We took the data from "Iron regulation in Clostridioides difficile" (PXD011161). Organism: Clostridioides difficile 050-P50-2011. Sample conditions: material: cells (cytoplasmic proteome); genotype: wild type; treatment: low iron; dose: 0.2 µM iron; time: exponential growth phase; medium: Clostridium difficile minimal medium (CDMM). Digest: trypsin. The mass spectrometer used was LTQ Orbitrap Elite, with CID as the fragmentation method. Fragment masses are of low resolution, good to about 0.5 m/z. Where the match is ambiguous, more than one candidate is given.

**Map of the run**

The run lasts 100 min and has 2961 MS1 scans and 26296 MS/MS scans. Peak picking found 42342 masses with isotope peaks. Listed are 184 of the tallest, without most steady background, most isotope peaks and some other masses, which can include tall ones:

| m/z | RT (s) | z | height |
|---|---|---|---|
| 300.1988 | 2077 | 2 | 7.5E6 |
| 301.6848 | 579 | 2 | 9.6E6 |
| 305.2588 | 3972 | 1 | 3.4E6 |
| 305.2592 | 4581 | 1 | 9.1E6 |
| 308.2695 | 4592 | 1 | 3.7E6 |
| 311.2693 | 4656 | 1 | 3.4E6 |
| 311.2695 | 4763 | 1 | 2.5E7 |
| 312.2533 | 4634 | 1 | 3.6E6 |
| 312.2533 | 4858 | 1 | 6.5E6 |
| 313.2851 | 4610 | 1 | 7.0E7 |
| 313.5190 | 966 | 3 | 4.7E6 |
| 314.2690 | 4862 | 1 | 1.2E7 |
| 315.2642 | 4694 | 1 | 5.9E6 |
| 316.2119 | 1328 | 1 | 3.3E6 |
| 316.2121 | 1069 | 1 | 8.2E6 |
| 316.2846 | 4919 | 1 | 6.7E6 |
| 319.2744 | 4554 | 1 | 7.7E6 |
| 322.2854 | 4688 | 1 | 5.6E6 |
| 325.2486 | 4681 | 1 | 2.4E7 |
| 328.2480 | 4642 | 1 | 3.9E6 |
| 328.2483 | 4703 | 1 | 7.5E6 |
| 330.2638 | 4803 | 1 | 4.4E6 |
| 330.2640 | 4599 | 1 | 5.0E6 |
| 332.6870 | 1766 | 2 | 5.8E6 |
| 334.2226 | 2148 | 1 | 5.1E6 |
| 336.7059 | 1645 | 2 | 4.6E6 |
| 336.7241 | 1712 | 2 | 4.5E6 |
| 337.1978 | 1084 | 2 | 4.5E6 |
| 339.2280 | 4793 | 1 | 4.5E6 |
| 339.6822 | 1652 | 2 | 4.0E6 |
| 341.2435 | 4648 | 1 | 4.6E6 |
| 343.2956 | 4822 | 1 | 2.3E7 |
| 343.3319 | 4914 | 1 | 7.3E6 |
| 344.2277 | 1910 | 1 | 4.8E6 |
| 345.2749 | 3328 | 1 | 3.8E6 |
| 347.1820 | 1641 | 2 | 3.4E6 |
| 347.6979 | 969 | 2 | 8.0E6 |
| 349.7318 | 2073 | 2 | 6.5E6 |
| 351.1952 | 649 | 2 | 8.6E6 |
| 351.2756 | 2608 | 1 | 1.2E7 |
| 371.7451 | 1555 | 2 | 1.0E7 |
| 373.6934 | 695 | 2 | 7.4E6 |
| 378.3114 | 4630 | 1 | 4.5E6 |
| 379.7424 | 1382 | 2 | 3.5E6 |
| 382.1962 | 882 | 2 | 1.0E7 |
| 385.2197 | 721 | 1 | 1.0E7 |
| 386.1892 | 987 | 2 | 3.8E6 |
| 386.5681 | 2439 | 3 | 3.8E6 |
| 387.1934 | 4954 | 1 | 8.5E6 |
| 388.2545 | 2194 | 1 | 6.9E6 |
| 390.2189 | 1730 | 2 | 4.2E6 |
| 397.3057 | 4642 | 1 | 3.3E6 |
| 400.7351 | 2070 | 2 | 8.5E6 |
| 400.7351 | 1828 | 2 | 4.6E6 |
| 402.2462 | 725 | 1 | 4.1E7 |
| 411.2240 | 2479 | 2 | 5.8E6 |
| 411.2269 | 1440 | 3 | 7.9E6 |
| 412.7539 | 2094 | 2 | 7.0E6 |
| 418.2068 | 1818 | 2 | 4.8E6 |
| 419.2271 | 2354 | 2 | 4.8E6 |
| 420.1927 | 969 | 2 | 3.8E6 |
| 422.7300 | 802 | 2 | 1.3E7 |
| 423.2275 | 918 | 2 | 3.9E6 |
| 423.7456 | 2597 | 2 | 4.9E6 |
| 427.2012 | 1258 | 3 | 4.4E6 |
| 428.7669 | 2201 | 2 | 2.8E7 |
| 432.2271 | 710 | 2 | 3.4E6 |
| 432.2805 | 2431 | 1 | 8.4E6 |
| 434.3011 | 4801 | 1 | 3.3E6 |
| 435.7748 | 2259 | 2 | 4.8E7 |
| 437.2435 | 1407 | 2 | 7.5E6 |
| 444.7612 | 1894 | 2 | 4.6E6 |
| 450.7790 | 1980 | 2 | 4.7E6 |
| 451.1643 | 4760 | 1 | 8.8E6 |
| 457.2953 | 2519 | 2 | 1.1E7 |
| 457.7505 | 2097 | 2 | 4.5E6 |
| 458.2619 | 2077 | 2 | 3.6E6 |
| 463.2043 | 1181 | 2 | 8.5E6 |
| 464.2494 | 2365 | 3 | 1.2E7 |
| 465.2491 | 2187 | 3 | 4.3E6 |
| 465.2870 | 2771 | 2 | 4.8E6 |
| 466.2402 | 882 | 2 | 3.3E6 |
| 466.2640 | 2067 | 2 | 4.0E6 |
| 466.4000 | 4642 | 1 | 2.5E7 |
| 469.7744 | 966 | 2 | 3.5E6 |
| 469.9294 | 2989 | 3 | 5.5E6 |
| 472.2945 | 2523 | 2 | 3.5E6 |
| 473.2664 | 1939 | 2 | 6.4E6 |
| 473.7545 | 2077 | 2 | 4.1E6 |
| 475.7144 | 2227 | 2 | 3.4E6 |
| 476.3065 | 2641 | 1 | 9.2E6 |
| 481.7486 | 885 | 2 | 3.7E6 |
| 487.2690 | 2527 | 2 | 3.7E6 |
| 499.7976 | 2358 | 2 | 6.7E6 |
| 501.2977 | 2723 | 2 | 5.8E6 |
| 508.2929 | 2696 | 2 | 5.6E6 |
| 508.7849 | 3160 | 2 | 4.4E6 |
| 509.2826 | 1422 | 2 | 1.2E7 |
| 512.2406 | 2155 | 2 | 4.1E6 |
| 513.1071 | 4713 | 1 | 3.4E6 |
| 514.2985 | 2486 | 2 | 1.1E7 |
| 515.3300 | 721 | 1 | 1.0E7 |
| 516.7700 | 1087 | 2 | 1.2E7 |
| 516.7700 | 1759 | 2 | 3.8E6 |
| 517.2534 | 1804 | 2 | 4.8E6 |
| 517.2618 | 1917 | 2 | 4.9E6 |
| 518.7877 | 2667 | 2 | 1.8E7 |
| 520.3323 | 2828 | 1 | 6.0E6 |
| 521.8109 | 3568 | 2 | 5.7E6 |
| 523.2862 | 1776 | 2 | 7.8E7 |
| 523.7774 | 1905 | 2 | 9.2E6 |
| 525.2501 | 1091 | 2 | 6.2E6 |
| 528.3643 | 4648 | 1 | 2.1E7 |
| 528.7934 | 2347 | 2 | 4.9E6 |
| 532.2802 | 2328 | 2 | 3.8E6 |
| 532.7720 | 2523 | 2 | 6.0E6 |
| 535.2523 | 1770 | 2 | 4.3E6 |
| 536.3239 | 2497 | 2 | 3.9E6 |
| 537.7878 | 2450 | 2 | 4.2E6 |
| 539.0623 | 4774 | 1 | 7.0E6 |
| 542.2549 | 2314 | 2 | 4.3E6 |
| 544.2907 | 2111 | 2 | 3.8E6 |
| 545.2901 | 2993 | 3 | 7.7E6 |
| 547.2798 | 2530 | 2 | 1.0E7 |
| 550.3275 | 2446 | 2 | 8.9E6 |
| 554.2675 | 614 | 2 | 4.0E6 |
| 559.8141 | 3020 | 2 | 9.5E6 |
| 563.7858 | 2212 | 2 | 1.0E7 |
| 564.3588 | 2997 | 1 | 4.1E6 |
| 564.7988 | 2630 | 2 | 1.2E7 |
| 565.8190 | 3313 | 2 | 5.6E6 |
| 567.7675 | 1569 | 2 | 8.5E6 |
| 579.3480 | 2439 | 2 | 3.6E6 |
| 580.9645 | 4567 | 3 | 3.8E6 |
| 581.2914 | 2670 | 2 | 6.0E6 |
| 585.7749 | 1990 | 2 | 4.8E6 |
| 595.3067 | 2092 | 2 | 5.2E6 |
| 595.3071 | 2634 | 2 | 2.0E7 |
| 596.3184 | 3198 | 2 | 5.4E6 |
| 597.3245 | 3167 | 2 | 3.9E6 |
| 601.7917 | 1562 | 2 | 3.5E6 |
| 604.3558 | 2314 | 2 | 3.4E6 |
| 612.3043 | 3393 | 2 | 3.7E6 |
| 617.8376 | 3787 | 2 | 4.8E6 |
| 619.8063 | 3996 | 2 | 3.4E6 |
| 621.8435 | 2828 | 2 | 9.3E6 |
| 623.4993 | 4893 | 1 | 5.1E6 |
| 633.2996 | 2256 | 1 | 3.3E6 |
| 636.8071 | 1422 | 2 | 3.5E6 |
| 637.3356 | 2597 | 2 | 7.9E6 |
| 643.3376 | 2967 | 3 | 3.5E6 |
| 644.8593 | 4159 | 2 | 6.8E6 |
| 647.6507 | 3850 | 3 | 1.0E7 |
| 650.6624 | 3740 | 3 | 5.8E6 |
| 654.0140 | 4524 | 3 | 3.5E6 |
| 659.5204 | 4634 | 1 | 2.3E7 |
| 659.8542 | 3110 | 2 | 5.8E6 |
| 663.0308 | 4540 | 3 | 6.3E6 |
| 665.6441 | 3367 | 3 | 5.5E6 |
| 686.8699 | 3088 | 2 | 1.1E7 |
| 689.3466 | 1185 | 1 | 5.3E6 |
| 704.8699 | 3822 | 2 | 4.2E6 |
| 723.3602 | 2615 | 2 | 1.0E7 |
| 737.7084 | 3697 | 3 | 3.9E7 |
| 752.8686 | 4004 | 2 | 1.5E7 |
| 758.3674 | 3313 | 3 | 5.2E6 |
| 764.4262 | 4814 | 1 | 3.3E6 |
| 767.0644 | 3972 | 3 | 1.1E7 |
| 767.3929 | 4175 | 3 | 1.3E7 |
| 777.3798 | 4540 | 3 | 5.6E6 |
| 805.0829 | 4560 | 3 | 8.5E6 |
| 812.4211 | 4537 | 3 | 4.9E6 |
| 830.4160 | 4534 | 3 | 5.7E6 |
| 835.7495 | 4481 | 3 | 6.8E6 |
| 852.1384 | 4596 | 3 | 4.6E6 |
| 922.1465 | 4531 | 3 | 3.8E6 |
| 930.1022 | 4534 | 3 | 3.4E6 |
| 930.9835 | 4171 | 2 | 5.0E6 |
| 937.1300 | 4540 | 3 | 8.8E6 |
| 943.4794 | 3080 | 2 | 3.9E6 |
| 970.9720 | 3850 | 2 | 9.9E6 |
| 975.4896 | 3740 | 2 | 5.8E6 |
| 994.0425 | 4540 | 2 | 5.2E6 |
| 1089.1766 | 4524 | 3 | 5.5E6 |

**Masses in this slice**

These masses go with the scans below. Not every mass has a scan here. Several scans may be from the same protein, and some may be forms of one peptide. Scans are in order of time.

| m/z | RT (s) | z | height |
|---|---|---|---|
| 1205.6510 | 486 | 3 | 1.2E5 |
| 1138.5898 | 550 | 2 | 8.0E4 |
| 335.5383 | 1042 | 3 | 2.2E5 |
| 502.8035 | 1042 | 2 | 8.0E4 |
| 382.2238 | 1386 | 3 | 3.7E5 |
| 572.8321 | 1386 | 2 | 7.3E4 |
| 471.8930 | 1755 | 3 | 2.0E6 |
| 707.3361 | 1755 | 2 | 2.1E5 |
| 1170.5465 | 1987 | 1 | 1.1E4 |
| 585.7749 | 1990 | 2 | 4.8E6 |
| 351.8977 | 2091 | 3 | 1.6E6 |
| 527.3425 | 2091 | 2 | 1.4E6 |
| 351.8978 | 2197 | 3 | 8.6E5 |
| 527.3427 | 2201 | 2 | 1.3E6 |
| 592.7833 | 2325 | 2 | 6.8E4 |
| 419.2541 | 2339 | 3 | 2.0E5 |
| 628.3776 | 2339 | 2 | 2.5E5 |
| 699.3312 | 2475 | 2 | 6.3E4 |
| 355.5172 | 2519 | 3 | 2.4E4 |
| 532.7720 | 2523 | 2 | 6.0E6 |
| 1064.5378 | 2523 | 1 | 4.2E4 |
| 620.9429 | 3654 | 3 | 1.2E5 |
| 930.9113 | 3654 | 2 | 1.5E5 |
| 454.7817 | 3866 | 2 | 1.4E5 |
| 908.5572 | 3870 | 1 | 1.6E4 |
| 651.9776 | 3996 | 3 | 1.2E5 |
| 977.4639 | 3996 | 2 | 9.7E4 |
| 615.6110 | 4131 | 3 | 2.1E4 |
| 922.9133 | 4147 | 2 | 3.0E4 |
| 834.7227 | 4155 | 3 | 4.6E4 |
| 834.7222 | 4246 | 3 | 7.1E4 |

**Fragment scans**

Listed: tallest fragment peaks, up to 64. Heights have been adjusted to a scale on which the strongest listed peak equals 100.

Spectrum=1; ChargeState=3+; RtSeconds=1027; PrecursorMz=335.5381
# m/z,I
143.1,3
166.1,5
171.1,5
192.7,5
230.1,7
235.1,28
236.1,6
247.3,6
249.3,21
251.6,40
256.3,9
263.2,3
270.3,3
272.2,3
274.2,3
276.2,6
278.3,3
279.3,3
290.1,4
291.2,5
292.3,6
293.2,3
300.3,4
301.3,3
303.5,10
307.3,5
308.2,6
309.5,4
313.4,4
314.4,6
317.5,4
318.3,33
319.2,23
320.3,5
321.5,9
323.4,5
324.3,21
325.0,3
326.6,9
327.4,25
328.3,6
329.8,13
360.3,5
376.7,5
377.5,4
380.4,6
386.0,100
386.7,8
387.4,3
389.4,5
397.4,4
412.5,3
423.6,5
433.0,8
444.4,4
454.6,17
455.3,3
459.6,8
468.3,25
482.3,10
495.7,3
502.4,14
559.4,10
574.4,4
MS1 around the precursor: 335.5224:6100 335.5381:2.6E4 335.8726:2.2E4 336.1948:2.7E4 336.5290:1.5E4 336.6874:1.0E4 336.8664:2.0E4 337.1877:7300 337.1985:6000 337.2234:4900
Top hit: PHPVTIGKR (probable, 85%) or other (unlikely, 15%)
Explained peaks:
  360.3 y3
  574.4 y5
  386.0 y7(2+)
  454.6 y8(2+)
  235.1 b2
  303.5 y8(3+) or y2
  329.8 parent-18(3+)

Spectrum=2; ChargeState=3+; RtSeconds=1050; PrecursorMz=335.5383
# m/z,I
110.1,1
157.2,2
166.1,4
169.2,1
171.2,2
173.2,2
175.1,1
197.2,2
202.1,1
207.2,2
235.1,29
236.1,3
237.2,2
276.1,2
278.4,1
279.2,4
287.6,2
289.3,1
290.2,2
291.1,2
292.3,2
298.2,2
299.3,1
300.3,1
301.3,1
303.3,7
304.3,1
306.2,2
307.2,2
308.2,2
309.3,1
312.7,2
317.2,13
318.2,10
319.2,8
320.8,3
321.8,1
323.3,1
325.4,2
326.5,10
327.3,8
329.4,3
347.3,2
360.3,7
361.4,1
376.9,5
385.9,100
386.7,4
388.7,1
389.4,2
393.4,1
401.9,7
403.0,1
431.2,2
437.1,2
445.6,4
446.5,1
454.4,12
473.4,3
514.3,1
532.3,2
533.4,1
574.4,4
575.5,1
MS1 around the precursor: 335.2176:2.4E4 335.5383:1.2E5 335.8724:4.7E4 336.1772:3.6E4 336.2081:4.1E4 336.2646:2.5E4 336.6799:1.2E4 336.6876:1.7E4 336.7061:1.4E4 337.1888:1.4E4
Same precursor as scan 1 and at about the same time. The peaks in common include that scan's b2, y3, y5, y7(2+) and y8(2+).
Top hit: PHPVTIGKR (confident, 99%)
Explained peaks:
  303.3 y2
  360.3 y3
  473.4 y4
  574.4 y5
  385.9 y7(2+)
  454.4 y8(2+)
  235.1 b2
  532.3 b5
  361.4 y3 iso1
  575.5 y5 iso1

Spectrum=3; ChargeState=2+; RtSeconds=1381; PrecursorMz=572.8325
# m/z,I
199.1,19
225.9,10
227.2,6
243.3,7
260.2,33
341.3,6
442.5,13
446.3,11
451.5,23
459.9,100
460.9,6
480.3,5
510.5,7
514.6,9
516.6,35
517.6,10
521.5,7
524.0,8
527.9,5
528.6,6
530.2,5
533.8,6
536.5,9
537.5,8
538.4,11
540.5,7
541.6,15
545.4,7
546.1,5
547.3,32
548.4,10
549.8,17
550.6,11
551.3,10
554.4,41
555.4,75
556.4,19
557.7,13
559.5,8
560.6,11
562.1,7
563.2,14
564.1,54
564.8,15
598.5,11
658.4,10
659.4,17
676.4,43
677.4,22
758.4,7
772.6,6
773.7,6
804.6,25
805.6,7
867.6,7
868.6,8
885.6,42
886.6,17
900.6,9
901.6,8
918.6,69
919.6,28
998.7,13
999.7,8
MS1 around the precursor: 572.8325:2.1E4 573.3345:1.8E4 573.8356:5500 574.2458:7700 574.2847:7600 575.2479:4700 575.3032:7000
Top hit: LINKETGEIK (confident, 99%)
Explained peaks:
  260.2 y2
  446.3 y4
  547.3 y5
  676.4 y6
  804.6 y7
  918.6 y8
  459.9 y8(2+)
  516.6 y9(2+)
  341.3 b3
  598.5 b5
  885.6 b8
  998.7 b9
  243.3 y2-17
  658.4 y6-18
  659.4 y6-17
  900.6 y8-18
  451.5 b4-18
  867.6 b8-18
  868.6 b8-17
  199.1 a2
  564.1 parent-18(2+)
  548.4 y5 iso1
  677.4 y6 iso1
  805.6 y7 iso1
  886.6 b8 iso1
  919.6 y8 iso1
  999.7 b9 iso1

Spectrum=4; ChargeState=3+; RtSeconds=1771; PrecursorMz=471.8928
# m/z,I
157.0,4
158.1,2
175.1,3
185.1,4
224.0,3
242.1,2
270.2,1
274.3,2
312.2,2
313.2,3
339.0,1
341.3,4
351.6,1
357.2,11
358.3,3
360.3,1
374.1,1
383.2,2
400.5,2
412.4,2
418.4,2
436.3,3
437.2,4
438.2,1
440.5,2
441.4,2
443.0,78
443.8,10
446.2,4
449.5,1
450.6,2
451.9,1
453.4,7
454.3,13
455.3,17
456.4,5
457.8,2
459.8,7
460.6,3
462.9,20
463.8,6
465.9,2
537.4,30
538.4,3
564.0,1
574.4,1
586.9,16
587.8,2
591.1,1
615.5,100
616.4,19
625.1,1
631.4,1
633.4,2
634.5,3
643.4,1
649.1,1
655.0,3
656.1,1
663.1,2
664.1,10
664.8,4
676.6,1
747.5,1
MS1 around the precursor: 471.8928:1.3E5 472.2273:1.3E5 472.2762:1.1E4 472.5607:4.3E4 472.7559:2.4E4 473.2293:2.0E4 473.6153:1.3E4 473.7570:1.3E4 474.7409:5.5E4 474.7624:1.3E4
Top hit: SPGVYYAEERDK (confident, 99%)
Explained peaks:
  537.4 y8(2+)
  586.9 y9(2+)
  615.5 y10(2+)
  664.1 y11(2+)
  443.0 y11(3+)
  185.1 b2
  242.1 b3
  341.3 b4
  634.5 b11(2+)
  224.0 b3-18
  157.0 a2

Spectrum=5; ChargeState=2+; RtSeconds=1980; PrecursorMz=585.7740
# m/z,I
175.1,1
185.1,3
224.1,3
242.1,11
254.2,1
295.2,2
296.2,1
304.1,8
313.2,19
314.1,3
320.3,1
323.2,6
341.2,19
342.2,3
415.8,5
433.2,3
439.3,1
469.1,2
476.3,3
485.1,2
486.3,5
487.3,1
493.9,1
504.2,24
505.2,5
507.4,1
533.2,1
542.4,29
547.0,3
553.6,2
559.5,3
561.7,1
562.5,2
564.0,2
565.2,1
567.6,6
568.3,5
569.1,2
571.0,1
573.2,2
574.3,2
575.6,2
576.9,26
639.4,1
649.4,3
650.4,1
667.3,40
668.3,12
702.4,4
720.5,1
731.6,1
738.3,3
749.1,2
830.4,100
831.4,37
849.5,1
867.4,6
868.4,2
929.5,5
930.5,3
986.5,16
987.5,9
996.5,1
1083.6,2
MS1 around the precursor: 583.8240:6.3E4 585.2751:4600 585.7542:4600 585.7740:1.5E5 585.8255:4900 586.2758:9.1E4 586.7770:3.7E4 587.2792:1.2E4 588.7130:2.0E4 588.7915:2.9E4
Compared with scan 4, the neutral mass is about 243.12 Da lighter. Recurring here: scan 4's b2, b3 and b4. Shifted by that mass, divided by the ion's charge: scan 4's y8(2+) to 415.8 (y6(2+) here), y11(2+) to 542.4 (y9(2+) here).
Top hit: SPGVYYAEER (confident, 99%)
Explained peaks:
  304.1 y2
  433.2 y3
  667.3 y5
  830.4 y6
  415.8 y6(2+)
  929.5 y7
  986.5 y8
  542.4 y9(2+)
  185.1 b2
  242.1 b3
  341.2 b4
  738.3 b7
  867.4 b8
  224.1 b3-18
  323.2 b4-18
  313.2 a4
  476.3 a5
  504.2 y4 or b5
  576.9 parent-18(2+)
  668.3 y5 iso1
  831.4 y6 iso1
  868.4 b8 iso1
  930.5 y7 iso1
  987.5 y8 iso1

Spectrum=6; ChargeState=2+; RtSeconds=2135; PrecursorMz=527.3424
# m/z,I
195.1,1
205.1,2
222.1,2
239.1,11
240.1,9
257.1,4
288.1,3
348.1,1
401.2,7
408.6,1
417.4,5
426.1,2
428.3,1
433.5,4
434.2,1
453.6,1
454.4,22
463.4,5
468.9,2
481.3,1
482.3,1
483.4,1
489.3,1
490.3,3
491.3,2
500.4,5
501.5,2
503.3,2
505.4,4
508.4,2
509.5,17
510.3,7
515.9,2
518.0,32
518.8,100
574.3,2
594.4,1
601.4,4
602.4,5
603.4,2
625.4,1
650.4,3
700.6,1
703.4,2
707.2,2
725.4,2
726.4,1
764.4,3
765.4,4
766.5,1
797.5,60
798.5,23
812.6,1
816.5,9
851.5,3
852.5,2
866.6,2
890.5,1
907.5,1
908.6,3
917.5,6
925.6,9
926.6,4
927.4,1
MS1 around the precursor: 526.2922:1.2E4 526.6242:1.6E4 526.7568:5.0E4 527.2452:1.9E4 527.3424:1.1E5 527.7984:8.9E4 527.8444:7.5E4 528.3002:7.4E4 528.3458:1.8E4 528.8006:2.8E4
Top hit: KQPVTVLLR (confident, 99%)
Explained peaks:
  288.1 y2
  401.2 y3
  500.4 y4
  601.4 y5
  797.5 y7
  925.6 y8
  463.4 y8(2+)
  257.1 b2
  908.6 y8-17
  454.4 y8-18(2+)
  239.1 b2-18
  518.0 parent-18(2+)
  501.5 y4 iso1
  798.5 y7 iso1
  926.6 y8 iso1

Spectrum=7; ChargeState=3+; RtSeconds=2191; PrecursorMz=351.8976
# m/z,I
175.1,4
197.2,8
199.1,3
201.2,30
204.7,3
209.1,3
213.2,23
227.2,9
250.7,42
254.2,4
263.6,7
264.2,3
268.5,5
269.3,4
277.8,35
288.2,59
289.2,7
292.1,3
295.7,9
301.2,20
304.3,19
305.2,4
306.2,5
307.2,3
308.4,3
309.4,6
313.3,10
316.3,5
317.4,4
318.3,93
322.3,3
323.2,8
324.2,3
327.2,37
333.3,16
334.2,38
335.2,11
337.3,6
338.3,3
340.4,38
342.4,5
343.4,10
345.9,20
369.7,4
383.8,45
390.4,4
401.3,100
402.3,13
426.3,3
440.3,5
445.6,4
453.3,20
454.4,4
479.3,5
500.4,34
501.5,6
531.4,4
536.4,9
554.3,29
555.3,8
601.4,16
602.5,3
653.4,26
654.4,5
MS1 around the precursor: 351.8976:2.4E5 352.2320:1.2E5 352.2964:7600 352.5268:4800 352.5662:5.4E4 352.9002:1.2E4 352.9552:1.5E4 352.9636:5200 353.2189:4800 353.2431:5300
Same neutral mass as scan 6, at another charge. Shared peaks include scan 6's y2, y3, y4 and y5.
Top hit: KQPVTVLLR (confident, 99%)
Explained peaks:
  175.1 y1
  288.2 y2
  401.3 y3
  201.2 y3(2+)
  500.4 y4
  250.7 y4(2+)
  601.4 y5
  301.2 y5(2+)
  453.3 b4
  227.2 b4(2+)
  554.3 b5
  277.8 b5(2+)
  653.4 b6
  327.2 b6(2+)
  383.8 b7(2+)
  440.3 b8(2+)
  536.4 b5-18
  318.3 b6-18(2+)
  345.9 parent-18(3+)
  402.3 y3 iso1
  454.4 b4 iso1
  501.5 y4 iso1
  555.3 b5 iso1
  602.5 y5 iso1
  654.4 b6 iso1

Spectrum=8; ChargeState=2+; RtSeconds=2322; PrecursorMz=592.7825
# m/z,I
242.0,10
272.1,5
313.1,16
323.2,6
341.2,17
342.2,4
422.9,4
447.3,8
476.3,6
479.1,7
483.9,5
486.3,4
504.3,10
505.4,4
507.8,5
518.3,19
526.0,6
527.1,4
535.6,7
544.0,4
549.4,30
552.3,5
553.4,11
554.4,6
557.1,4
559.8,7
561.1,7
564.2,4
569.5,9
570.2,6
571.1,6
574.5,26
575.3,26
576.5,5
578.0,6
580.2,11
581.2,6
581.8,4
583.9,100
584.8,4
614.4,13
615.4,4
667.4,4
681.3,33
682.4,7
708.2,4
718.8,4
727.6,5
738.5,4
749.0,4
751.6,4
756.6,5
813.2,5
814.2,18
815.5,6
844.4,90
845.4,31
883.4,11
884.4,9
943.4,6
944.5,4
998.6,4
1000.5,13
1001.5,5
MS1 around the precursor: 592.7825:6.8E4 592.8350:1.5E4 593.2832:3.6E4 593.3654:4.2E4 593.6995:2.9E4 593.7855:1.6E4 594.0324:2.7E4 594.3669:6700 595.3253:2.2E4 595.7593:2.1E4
Top hit: SPGVYYAE[Methyl]ER (possible, 45%) or SPGVYYAEE[Methyl]R (possible, 45%)
The peaks do not settle the modification site.
Explained peaks under the best match:
  447.3 y3
  518.3 y4
  681.3 y5
  844.4 y6
  943.4 y7
  1000.5 y8
  549.4 y9(2+)
  242.0 b3
  341.2 b4
  504.3 b5
  667.4 b6
  738.5 b7
  323.2 b4-18
  486.3 b5-18
  313.1 a4
  476.3 a5
  583.9 parent-18(2+)
  505.4 b5 iso1
  682.4 y5 iso1
  845.4 y6 iso1
  944.5 y7 iso1
  1001.5 y8 iso1

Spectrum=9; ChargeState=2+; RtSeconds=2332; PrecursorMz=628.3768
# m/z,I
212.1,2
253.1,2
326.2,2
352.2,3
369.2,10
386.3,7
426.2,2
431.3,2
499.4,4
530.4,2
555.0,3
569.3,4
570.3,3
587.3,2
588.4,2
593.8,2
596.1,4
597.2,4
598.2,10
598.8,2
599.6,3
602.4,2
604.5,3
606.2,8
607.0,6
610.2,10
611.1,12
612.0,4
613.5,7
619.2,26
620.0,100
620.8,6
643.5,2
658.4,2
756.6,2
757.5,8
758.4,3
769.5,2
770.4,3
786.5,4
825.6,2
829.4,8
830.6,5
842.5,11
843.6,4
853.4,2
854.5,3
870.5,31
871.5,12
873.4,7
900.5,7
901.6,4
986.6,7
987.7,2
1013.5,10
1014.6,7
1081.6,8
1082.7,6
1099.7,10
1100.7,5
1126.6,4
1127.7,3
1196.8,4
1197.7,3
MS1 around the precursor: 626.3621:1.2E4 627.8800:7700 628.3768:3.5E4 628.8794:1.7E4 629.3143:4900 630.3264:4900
Top hit: RLISSTVIPNR (confident, 99%)
Explained peaks:
  386.3 y3
  499.4 y4
  786.5 y7
  873.4 y8
  986.6 y9
  1099.7 y10
  658.4 b6
  757.5 b7
  870.5 b8
  1081.6 b10
  369.2 y3-17
  769.5 y7-17
  253.1 b2-17
  853.4 b8-17
  842.5 a8
  619.2 parent-18(2+)
  758.4 b7 iso1
  871.5 b8 iso1
  987.7 y9 iso1
  1100.7 y10 iso1

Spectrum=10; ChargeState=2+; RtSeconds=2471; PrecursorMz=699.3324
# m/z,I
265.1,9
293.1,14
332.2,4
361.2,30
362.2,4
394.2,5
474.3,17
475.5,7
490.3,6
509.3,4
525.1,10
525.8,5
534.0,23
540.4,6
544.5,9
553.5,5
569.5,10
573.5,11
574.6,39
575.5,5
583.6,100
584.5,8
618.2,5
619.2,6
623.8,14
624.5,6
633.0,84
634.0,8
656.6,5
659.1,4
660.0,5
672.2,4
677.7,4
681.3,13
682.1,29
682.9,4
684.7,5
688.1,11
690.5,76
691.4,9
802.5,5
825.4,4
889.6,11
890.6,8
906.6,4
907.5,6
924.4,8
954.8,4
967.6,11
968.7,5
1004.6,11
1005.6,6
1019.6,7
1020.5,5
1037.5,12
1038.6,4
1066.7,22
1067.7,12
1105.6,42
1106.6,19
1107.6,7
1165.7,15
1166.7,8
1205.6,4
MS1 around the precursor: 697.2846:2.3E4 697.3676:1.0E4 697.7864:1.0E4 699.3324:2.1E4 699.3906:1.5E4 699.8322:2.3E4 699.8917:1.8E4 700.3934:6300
Top hit: YETDSNDVISVR (confident, 99%)
Explained peaks:
  361.2 y3
  474.3 y4
  573.5 y5
  802.5 y7
  889.6 y8
  1004.6 y9
  1105.6 y10
  553.5 y10(2+)
  293.1 b2
  394.2 b3
  509.3 b4
  825.4 b7
  924.4 b8
  1037.5 b9
  544.5 y10-18(2+)
  907.5 b8-17
  1019.6 b9-18
  1205.6 b11-18
  265.1 a2
  690.5 parent-18(2+)
  362.2 y3 iso1
  475.5 y4 iso1
  890.6 y8 iso1
  1005.6 y9 iso1
  1038.6 b9 iso1
  1106.6 y10 iso1

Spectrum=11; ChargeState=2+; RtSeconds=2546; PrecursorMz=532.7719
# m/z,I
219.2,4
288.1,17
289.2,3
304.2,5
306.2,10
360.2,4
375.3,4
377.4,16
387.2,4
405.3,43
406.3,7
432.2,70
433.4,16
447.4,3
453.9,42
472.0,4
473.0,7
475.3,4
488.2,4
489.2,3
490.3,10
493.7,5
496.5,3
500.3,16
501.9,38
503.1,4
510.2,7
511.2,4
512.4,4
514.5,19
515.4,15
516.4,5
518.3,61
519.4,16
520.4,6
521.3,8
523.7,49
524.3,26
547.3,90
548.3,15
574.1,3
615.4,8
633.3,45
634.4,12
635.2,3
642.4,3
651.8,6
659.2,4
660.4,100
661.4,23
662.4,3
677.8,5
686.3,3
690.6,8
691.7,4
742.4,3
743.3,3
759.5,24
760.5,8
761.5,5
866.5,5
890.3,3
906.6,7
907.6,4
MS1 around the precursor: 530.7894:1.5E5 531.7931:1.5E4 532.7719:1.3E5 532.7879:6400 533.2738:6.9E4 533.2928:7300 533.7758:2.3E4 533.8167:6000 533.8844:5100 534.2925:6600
Top hit: GTFVIN[Deamidated]GAER (confident, 99%)
Explained peaks:
  304.2 y2
  375.3 y3
  432.2 y4
  547.3 y5
  660.4 y6
  759.5 y7
  906.6 y8
  453.9 y8(2+)
  306.2 b3
  405.3 b4
  518.3 b5
  633.3 b6
  761.5 b8
  642.4 y6-18
  742.4 y7-17
  288.1 b3-18
  387.2 b4-18
  500.3 b5-18
  615.4 b6-18
  377.4 a4
  523.7 parent-18(2+)
  406.3 b4 iso1
  433.4 y4 iso1
  519.4 b5 iso1
  548.3 y5 iso1
  634.4 b6 iso1
  661.4 y6 iso1
  760.5 y7 iso1
  907.6 y8 iso1

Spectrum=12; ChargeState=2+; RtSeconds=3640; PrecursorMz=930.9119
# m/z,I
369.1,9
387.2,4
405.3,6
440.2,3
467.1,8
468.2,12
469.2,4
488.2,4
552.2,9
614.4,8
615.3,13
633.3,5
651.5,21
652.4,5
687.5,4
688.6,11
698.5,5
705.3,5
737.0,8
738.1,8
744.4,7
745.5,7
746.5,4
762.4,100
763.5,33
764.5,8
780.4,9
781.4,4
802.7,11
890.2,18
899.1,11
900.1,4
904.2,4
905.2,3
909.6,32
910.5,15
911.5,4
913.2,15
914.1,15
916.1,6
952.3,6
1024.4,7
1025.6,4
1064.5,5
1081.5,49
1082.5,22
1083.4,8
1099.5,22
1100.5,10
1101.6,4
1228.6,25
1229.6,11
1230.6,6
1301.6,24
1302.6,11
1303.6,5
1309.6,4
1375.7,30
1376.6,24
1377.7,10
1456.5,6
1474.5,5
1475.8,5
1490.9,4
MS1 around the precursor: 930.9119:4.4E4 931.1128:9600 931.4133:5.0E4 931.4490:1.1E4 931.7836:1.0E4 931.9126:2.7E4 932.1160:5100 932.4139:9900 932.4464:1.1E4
Top hit: EQEVFM[Oxidation]GDFPLM[Oxidation]TER (confident, 99%)
Explained peaks:
  405.3 y3
  552.2 y4
  909.6 y7
  1024.4 y8
  1081.5 y9
  1228.6 y10
  1375.7 y11
  688.6 y11(2+)
  738.1 y12(2+)
  802.7 y13(2+)
  387.2 b3
  633.3 b5
  780.4 b6
  952.3 b8
  1099.5 b9
  1309.6 b11
  744.4 y6-18
  1064.5 y9-17
  369.1 b3-18
  468.2 b4-18
  615.3 b5-18
  762.4 y6 or b6-18
  781.4 b6 iso1
  910.5 y7 iso1
  1025.6 y8 iso1
  1100.5 b9 iso1
  1229.6 y10 iso1
  1376.6 y11 iso1

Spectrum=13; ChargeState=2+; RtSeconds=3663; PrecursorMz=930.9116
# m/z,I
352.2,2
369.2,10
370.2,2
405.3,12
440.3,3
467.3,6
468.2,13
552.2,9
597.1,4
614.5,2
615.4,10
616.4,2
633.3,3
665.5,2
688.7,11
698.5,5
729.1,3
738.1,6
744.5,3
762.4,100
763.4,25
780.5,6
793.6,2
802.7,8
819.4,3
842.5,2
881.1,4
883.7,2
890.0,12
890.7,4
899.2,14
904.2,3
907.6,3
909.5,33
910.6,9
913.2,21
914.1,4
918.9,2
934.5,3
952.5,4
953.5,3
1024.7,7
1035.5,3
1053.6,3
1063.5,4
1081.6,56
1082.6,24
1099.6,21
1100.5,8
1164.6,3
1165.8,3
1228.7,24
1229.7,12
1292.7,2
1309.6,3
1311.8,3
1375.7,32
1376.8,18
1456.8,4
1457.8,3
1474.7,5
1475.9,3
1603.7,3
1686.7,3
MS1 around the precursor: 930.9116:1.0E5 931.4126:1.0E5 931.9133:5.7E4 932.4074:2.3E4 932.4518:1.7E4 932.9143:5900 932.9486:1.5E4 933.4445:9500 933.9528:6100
Same precursor as scan 12 and at about the same time. Shared peaks include scan 12's y7, y8, y9, y10, y11, y11(2+), y12(2+) and y13(2+).
Top hit: EQEVFM[Oxidation]GDFPLM[Oxidation]TER (confident, 99%)
Explained peaks:
  405.3 y3
  552.2 y4
  665.5 y5
  762.4 y6
  909.5 y7
  1024.7 y8
  1081.6 y9
  1228.7 y10
  1375.7 y11
  688.7 y11(2+)
  1474.7 y12
  738.1 y12(2+)
  1603.7 y13
  802.7 y13(2+)
  633.3 b5
  780.5 b6
  952.5 b8
  1099.6 b9
  1309.6 b11
  1686.7 b14
  744.5 y6-18
  1063.5 y9-18
  369.2 b3-18
  468.2 b4-18
  615.4 b5-18
  819.4 b7-18
  934.5 b8-18
  1292.7 b11-17
  910.6 y7 iso1
  953.5 b8 iso1
  1100.5 b9 iso1
  1229.7 y10 iso1
  1376.8 y11 iso1
  1475.9 y12 iso1

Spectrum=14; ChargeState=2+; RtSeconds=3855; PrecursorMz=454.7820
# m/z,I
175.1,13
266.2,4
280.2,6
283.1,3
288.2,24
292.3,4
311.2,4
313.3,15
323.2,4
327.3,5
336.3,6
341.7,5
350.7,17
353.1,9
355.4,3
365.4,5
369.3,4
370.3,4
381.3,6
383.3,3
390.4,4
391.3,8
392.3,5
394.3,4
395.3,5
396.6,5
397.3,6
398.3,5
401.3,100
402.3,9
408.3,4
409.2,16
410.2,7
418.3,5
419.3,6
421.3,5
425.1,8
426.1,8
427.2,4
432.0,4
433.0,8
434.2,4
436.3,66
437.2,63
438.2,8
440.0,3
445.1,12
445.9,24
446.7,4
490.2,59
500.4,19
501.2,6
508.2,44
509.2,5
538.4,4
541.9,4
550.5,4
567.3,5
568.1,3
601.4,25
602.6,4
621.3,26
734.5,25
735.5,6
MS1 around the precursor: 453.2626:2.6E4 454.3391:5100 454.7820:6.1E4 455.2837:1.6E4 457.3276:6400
Against scan 6, this peptide measures about 145.12 Da lighter. Shared peaks include scan 6's y2, y3, y4 and y5.
Top hit: [Gln->pyro-Glu]-QPVTVLLR (confident, 99%)
Explained peaks:
  175.1 y1
  288.2 y2
  401.3 y3
  500.4 y4
  601.4 y5
  350.7 y6(2+)
  409.2 b4
  508.2 b5
  621.3 b6
  734.5 b7
  383.3 y3-18
  391.3 b4-18
  490.2 b5-18
  280.2 a3
  445.9 parent-18(2+)
  402.3 y3 iso1
  501.2 y4 iso1
  509.2 b5 iso1
  735.5 b7 iso1

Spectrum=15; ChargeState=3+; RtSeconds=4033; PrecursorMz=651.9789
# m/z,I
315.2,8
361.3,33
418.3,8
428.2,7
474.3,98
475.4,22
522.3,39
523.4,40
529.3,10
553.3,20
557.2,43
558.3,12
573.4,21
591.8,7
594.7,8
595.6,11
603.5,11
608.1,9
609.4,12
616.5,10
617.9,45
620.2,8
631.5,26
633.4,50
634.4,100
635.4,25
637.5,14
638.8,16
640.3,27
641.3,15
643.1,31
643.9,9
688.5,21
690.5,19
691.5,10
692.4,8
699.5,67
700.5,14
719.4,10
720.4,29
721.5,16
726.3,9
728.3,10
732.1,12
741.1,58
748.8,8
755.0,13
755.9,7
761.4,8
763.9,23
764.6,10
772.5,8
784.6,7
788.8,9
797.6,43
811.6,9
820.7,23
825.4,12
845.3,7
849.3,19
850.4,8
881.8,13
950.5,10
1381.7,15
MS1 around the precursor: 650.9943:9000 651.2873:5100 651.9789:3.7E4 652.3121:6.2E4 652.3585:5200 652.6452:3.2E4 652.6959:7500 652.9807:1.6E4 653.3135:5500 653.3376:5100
Against scan 10, this peptide measures about 556.26 Da heavier. Recurring here: that scan's y3, y4, y5 and y10(2+). Moved by the same mass: scan 10's b2 to 849.3 (b7 here), b3 to 950.5 (b8 here).
Top hit: GAWLEYETDSNDVISVR (confident, 99%)
Explained peaks:
  361.3 y3
  474.3 y4
  573.4 y5
  688.5 y6
  553.3 y10(2+)
  617.9 y11(2+)
  699.5 y12(2+)
  763.9 y13(2+)
  820.7 y14(2+)
  315.2 b3
  428.2 b4
  557.2 b5
  720.4 b6
  849.3 b7
  950.5 b8
  741.1 b13(2+)
  797.6 b14(2+)
  755.0 y13-18(2+)
  811.6 y14-18(2+)
  529.3 a5
  475.4 y4 iso1
  558.3 b5 iso1
  721.5 b6 iso1
  850.4 b7 iso1

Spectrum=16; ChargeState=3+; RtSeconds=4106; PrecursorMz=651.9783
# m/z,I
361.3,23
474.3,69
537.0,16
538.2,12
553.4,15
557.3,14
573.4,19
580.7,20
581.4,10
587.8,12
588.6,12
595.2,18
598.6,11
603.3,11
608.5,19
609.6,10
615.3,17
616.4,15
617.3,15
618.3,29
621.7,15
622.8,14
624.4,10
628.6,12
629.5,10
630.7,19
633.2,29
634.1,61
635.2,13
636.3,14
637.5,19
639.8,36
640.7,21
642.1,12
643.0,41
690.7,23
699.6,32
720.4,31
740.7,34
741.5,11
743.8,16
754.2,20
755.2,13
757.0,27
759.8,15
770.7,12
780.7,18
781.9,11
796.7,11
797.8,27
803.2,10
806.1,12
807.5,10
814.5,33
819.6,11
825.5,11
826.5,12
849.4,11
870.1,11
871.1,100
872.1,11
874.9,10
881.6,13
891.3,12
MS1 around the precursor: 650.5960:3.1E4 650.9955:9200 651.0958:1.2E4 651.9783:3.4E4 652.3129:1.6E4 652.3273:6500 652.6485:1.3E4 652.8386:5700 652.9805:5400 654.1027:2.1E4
The same precursor as scan 15. Shared peaks include scan 15's b6, b7, b13(2+), y3, y4, y5, y10(2+) and y12(2+).
Top hit: GAWLEYETDSNDVISVR (probable, 90%)
Explained peaks:
  361.3 y3
  474.3 y4
  573.4 y5
  553.4 y10(2+)
  699.6 y12(2+)
  557.3 b5
  720.4 b6
  849.4 b7
  634.1 b11(2+)
  740.7 b13(2+)

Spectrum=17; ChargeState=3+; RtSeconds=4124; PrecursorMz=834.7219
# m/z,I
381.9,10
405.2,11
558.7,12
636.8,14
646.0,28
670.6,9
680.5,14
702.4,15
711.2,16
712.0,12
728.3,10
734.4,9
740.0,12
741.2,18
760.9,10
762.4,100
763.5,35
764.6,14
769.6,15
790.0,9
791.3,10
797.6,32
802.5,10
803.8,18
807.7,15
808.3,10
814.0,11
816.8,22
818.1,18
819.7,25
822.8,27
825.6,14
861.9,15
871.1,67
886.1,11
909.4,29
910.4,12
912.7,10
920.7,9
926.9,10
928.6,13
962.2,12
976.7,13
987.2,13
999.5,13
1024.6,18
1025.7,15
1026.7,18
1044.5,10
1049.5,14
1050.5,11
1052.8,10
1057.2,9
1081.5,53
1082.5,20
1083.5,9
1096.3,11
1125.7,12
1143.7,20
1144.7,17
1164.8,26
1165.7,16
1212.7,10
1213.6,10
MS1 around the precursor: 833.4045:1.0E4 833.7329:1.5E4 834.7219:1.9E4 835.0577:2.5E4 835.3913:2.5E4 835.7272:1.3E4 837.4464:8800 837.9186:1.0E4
Against scan 12, this peptide measures about 641.33 Da heavier. Recurring here: scan 12's y3, y7, y8 and y9.
Top hit: ETGEIKEQEVFMGDFPLM[Oxidation]TER (confident, 99%)
Explained peaks:
  405.2 y3
  762.4 y6
  909.4 y7
  1024.6 y8
  1081.5 y9
  680.5 y11(2+)
  987.2 y16(2+)
  1044.5 b9
  1143.7 b10
  646.0 b11(2+)
  740.0 b13(2+)
  797.6 b14(2+)
  871.1 b15(2+)
  1049.5 b18(2+)
  1164.8 b20(2+)
  763.5 y6 iso1
  910.4 y7 iso1
  1025.7 y8 iso1
  1082.5 y9 iso1
  1144.7 b10 iso1

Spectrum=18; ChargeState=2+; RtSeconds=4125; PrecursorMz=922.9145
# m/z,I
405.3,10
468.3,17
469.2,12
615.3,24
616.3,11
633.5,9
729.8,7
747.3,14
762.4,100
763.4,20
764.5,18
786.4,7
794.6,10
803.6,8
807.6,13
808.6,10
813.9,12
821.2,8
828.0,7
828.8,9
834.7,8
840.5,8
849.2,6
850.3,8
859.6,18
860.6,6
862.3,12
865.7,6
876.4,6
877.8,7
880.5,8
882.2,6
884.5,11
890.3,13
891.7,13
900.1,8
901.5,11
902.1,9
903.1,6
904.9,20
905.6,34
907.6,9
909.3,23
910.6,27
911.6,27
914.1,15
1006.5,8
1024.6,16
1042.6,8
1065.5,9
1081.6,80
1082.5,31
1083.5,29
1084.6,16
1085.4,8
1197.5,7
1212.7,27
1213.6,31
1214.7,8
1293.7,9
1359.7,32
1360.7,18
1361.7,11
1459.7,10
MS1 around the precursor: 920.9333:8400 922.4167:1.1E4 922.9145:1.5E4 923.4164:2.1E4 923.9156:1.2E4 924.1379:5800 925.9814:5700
Relative to scan 13, the neutral mass is about 15.99 Da lighter. Recurring here: that scan's b5, y3, y6, y8 and y9. Moved by the same mass, divided by the ion's charge: that scan's b9 to 1083.5, b11 to 1293.7, y10 to 1212.7, y11 to 1359.7, y12(2+) to 729.8.
Top hit: EQEVFMGDFPLM[Oxidation]TER (confident, 99%)
Explained peaks:
  405.3 y3
  762.4 y6
  1024.6 y8
  1081.6 y9
  1212.7 y10
  1359.7 y11
  729.8 y12(2+)
  794.6 y13(2+)
  633.5 b5
  1083.5 b9
  1293.7 b11
  1006.5 y8-18
  468.3 b4-18
  615.3 b5-18
  747.3 b6-17
  1065.5 b9-18
  914.1 parent-18(2+)
  763.4 y6 iso1
  1082.5 y9 iso1
  1084.6 b9 iso1
  1360.7 y11 iso1

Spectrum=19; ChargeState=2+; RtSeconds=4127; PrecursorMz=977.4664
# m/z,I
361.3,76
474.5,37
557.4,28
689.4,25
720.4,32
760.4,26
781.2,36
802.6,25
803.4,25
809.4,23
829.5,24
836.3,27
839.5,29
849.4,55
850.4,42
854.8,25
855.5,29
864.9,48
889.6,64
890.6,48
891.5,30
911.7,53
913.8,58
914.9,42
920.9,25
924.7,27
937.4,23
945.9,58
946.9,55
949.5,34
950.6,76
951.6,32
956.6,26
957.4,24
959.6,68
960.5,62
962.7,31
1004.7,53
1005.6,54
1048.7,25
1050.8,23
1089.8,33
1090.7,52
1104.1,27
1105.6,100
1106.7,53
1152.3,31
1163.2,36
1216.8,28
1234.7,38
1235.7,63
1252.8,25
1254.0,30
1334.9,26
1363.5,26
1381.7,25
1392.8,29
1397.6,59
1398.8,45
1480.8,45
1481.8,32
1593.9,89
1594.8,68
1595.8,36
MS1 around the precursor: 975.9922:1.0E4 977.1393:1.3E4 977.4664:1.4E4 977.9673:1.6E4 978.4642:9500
Same neutral mass as scan 15, at another charge, but 2 min later. The peaks in common include that scan's b5, b6, b7, b8, y3 and y4.
Top hit: GAWLEYETDSNDVISVR (confident, 99%)
Explained peaks:
  361.3 y3
  474.5 y4
  802.6 y7
  889.6 y8
  1004.7 y9
  1105.6 y10
  1234.7 y11
  1397.6 y12
  913.8 y15(2+)
  557.4 b5
  720.4 b6
  849.4 b7
  950.6 b8
  1381.7 b12
  1480.8 b13
  1593.9 b14
  1363.5 b12-18
  951.6 b8 iso1
  1106.7 y10 iso1
  1398.8 y12 iso1
  1481.8 b13 iso1
  1594.8 b14 iso1

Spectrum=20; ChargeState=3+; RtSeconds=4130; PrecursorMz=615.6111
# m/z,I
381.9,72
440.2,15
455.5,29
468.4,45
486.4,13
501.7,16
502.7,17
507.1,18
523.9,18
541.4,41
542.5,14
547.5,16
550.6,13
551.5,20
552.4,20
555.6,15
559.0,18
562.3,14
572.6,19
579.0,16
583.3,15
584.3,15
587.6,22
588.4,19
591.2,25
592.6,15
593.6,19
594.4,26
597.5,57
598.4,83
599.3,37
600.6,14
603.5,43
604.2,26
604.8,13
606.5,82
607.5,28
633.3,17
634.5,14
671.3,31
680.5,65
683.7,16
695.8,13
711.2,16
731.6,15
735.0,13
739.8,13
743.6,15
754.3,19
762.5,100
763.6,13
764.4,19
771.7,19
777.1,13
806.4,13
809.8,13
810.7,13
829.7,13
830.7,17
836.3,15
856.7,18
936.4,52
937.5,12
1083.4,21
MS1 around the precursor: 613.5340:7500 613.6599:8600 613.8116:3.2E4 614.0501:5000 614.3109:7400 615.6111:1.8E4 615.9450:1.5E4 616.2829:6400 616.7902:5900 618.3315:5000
Relative to scan 13, this peptide measures about 16.00 Da lighter. Recurring here: that scan's b5 and y6. Shifted by that mass, divided by the ion's charge: scan 13's b6 to 764.4, b8 to 936.4, y11(2+) to 680.5.
Top hit: EQEVFMGDFPLM[Oxidation]TER (probable, 90%)
Explained peaks:
  762.5 y6
  381.9 y6(2+)
  455.5 y7(2+)
  541.4 y9(2+)
  680.5 y11(2+)
  486.4 b4
  633.3 b5
  764.4 b6
  936.4 b8
  763.6 y6 iso1
  937.5 b8 iso1

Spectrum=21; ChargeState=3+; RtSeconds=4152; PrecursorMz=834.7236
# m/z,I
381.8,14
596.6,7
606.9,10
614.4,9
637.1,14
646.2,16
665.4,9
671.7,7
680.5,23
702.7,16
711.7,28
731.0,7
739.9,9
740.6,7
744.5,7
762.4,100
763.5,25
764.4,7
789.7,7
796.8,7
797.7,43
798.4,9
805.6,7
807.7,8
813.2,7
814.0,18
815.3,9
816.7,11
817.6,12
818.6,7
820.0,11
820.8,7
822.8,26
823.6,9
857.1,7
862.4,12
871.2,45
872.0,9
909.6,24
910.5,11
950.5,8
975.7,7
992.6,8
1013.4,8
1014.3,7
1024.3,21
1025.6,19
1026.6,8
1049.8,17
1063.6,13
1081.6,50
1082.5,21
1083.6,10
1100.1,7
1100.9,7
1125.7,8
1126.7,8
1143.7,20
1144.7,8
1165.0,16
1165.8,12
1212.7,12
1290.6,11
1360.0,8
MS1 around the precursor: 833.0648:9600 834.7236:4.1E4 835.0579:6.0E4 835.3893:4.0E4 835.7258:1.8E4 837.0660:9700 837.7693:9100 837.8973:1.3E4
The same precursor as scan 17 and at about the same time. Shared peaks include that scan's b15(2+), b18(2+), b20(2+), y6, y7, y8, y9 and y11(2+).
Top hit: ETGEIKEQEVFMGDFPLM[Oxidation]TER (confident, 99%)
Explained peaks:
  665.4 y5
  762.4 y6
  381.8 y6(2+)
  909.6 y7
  1024.3 y8
  1081.6 y9
  1212.7 y10
  606.9 y10(2+)
  680.5 y11(2+)
  1143.7 b10
  1290.6 b11
  646.2 b11(2+)
  711.7 b12(2+)
  739.9 b13(2+)
  797.7 b14(2+)
  871.2 b15(2+)
  1049.8 b18(2+)
  1100.1 b19(2+)
  1165.0 b20(2+)
  744.5 y6-18
  1063.6 y9-18
  637.1 b11-18(2+)
  731.0 b13-18(2+)
  763.5 y6 iso1
  910.5 y7 iso1
  1082.5 y9 iso1
  1144.7 b10 iso1

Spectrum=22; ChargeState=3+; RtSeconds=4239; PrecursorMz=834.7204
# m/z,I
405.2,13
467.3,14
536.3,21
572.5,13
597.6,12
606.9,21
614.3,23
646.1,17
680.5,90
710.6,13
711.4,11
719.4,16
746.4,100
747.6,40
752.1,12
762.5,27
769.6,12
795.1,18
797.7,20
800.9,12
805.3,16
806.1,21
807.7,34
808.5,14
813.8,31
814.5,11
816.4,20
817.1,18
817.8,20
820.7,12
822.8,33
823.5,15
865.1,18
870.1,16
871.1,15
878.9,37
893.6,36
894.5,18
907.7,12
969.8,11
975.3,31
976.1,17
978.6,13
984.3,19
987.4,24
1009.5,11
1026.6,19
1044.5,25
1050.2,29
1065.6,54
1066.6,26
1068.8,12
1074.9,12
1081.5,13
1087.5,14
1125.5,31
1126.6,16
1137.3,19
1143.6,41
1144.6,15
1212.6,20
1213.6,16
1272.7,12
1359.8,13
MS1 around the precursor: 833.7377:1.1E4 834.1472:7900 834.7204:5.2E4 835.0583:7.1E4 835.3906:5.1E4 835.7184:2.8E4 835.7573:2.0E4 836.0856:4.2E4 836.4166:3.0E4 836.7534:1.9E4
Same precursor as scan 17, but 2 min later. A modification may sit on another residue here, which would move the fragments between the two sites. Recurring here: scan 17's b9, b10, b11(2+), y3 and y11(2+).
Top hit: ETGEIKEQEVFM[Oxidation]GDFPLMTER (confident, 99%)
Explained peaks:
  405.2 y3
  536.3 y4
  746.4 y6
  893.6 y7
  1065.6 y9
  1212.6 y10
  606.9 y10(2+)
  1359.8 y11
  680.5 y11(2+)
  1044.5 b9
  1143.6 b10
  572.5 b10(2+)
  646.1 b11(2+)
  719.4 b12(2+)
  878.9 b15(2+)
  984.3 b17(2+)
  1026.6 b9-18
  1125.5 b10-18
  1272.7 b11-18
  710.6 b12-18(2+)
  870.1 b15-18(2+)
  747.6 y6 iso1
  894.5 y7 iso1
  1066.6 y9 iso1
  1126.6 b10-18 iso1
  1144.6 b10 iso1
  1213.6 y10 iso1

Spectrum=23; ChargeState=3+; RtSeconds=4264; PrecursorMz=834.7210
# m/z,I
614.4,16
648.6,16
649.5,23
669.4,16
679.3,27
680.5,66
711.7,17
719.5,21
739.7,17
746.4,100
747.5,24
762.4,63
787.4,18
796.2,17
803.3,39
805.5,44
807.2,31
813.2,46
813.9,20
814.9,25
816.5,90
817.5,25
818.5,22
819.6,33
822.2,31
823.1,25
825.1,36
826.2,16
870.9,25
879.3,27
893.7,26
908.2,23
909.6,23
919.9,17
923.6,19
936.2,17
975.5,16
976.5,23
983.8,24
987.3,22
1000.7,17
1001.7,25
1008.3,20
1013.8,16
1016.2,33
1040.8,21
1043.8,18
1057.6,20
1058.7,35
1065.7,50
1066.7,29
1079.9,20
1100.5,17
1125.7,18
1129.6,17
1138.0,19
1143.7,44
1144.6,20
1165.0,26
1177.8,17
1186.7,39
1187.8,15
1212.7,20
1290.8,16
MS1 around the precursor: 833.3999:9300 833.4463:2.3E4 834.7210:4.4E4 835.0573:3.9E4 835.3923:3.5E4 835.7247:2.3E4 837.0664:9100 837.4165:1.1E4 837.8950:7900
The same precursor as scan 22 and at about the same time. The peaks in common include that scan's b10, b12(2+), b15(2+), y6, y7, y9, y10 and y11(2+).
Top hit: ETGEIKEQEVFM[Oxidation]GDFPLMTER (confident, 98%)
Explained peaks:
  649.5 y5
  746.4 y6
  893.7 y7
  1065.7 y9
  1212.7 y10
  680.5 y11(2+)
  987.3 y16(2+)
  1043.8 y17(2+)
  787.4 b7
  1143.7 b10
  1290.8 b11
  719.5 b12(2+)
  805.5 b14(2+)
  879.3 b15(2+)
  1165.0 b20(2+)
  747.5 y6 iso1
  1066.7 y9 iso1
  1144.6 b10 iso1

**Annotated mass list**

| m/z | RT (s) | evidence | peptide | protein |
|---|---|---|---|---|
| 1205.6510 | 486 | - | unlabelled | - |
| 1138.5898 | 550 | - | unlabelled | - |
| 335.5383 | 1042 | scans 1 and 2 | PHPVTIGKR | rpoB |
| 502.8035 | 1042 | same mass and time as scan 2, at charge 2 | PHPVTIGKR | rpoB |
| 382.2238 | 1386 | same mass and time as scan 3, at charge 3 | LINKETGEIK | rpoB |
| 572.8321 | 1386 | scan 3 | LINKETGEIK | rpoB |
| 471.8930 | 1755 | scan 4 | SPGVYYAEERDK | rpoB |
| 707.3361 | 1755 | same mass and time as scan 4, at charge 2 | SPGVYYAEERDK | rpoB |
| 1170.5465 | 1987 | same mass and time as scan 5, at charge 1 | SPGVYYAEER | rpoB |
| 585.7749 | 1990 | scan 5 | SPGVYYAEER | rpoB |
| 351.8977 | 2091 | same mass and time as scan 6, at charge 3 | KQPVTVLLR | rpoB |
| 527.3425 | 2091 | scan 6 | KQPVTVLLR | rpoB |
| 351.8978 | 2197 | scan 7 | KQPVTVLLR | rpoB |
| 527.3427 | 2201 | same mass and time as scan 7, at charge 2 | KQPVTVLLR | rpoB |
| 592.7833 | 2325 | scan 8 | SPGVYYAE[Methyl]ER (site uncertain) | rpoB |
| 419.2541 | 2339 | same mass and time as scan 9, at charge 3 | RLISSTVIPNR | rpoB |
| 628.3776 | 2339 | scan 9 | RLISSTVIPNR | rpoB |
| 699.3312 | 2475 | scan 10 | YETDSNDVISVR | rpoB |
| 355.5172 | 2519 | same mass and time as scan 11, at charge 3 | GTFVIN[Deamidated]GAER | rpoB |
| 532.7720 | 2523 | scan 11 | GTFVIN[Deamidated]GAER | rpoB |
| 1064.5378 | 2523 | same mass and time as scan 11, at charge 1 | GTFVIN[Deamidated]GAER | rpoB |
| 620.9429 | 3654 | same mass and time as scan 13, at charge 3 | EQEVFM[Oxidation]GDFPLM[Oxidation]TER | rpoB |
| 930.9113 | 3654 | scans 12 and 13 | EQEVFM[Oxidation]GDFPLM[Oxidation]TER | rpoB |
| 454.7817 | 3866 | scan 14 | [Gln->pyro-Glu]-QPVTVLLR | rpoB |
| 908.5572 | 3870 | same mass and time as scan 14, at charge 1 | [Gln->pyro-Glu]-QPVTVLLR | rpoB |
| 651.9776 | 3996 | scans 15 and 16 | GAWLEYETDSNDVISVR | rpoB |
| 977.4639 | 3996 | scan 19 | GAWLEYETDSNDVISVR | rpoB |
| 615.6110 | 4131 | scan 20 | EQEVFMGDFPLM[Oxidation]TER | rpoB |
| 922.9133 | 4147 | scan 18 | EQEVFMGDFPLM[Oxidation]TER | rpoB |
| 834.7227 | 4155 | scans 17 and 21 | ETGEIKEQEVFMGDFPLM[Oxidation]TER | rpoB |
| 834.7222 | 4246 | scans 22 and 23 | ETGEIKEQEVFM[Oxidation]GDFPLMTER | rpoB |

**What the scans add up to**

- Scans 1, 2, 3, 4, 5, 6, 7, 8, 9, 10, 11, 12, 13, 14, 15, 16, 17, 18, 19, 20, 21, 22 and 23: 12 peptides of DNA-directed RNA polymerase subunit beta (rpoB, Q18CF1). These scans cover residues 2-10, 97-131, 140-151, 155-182 and 188-196 of its 1238 residues.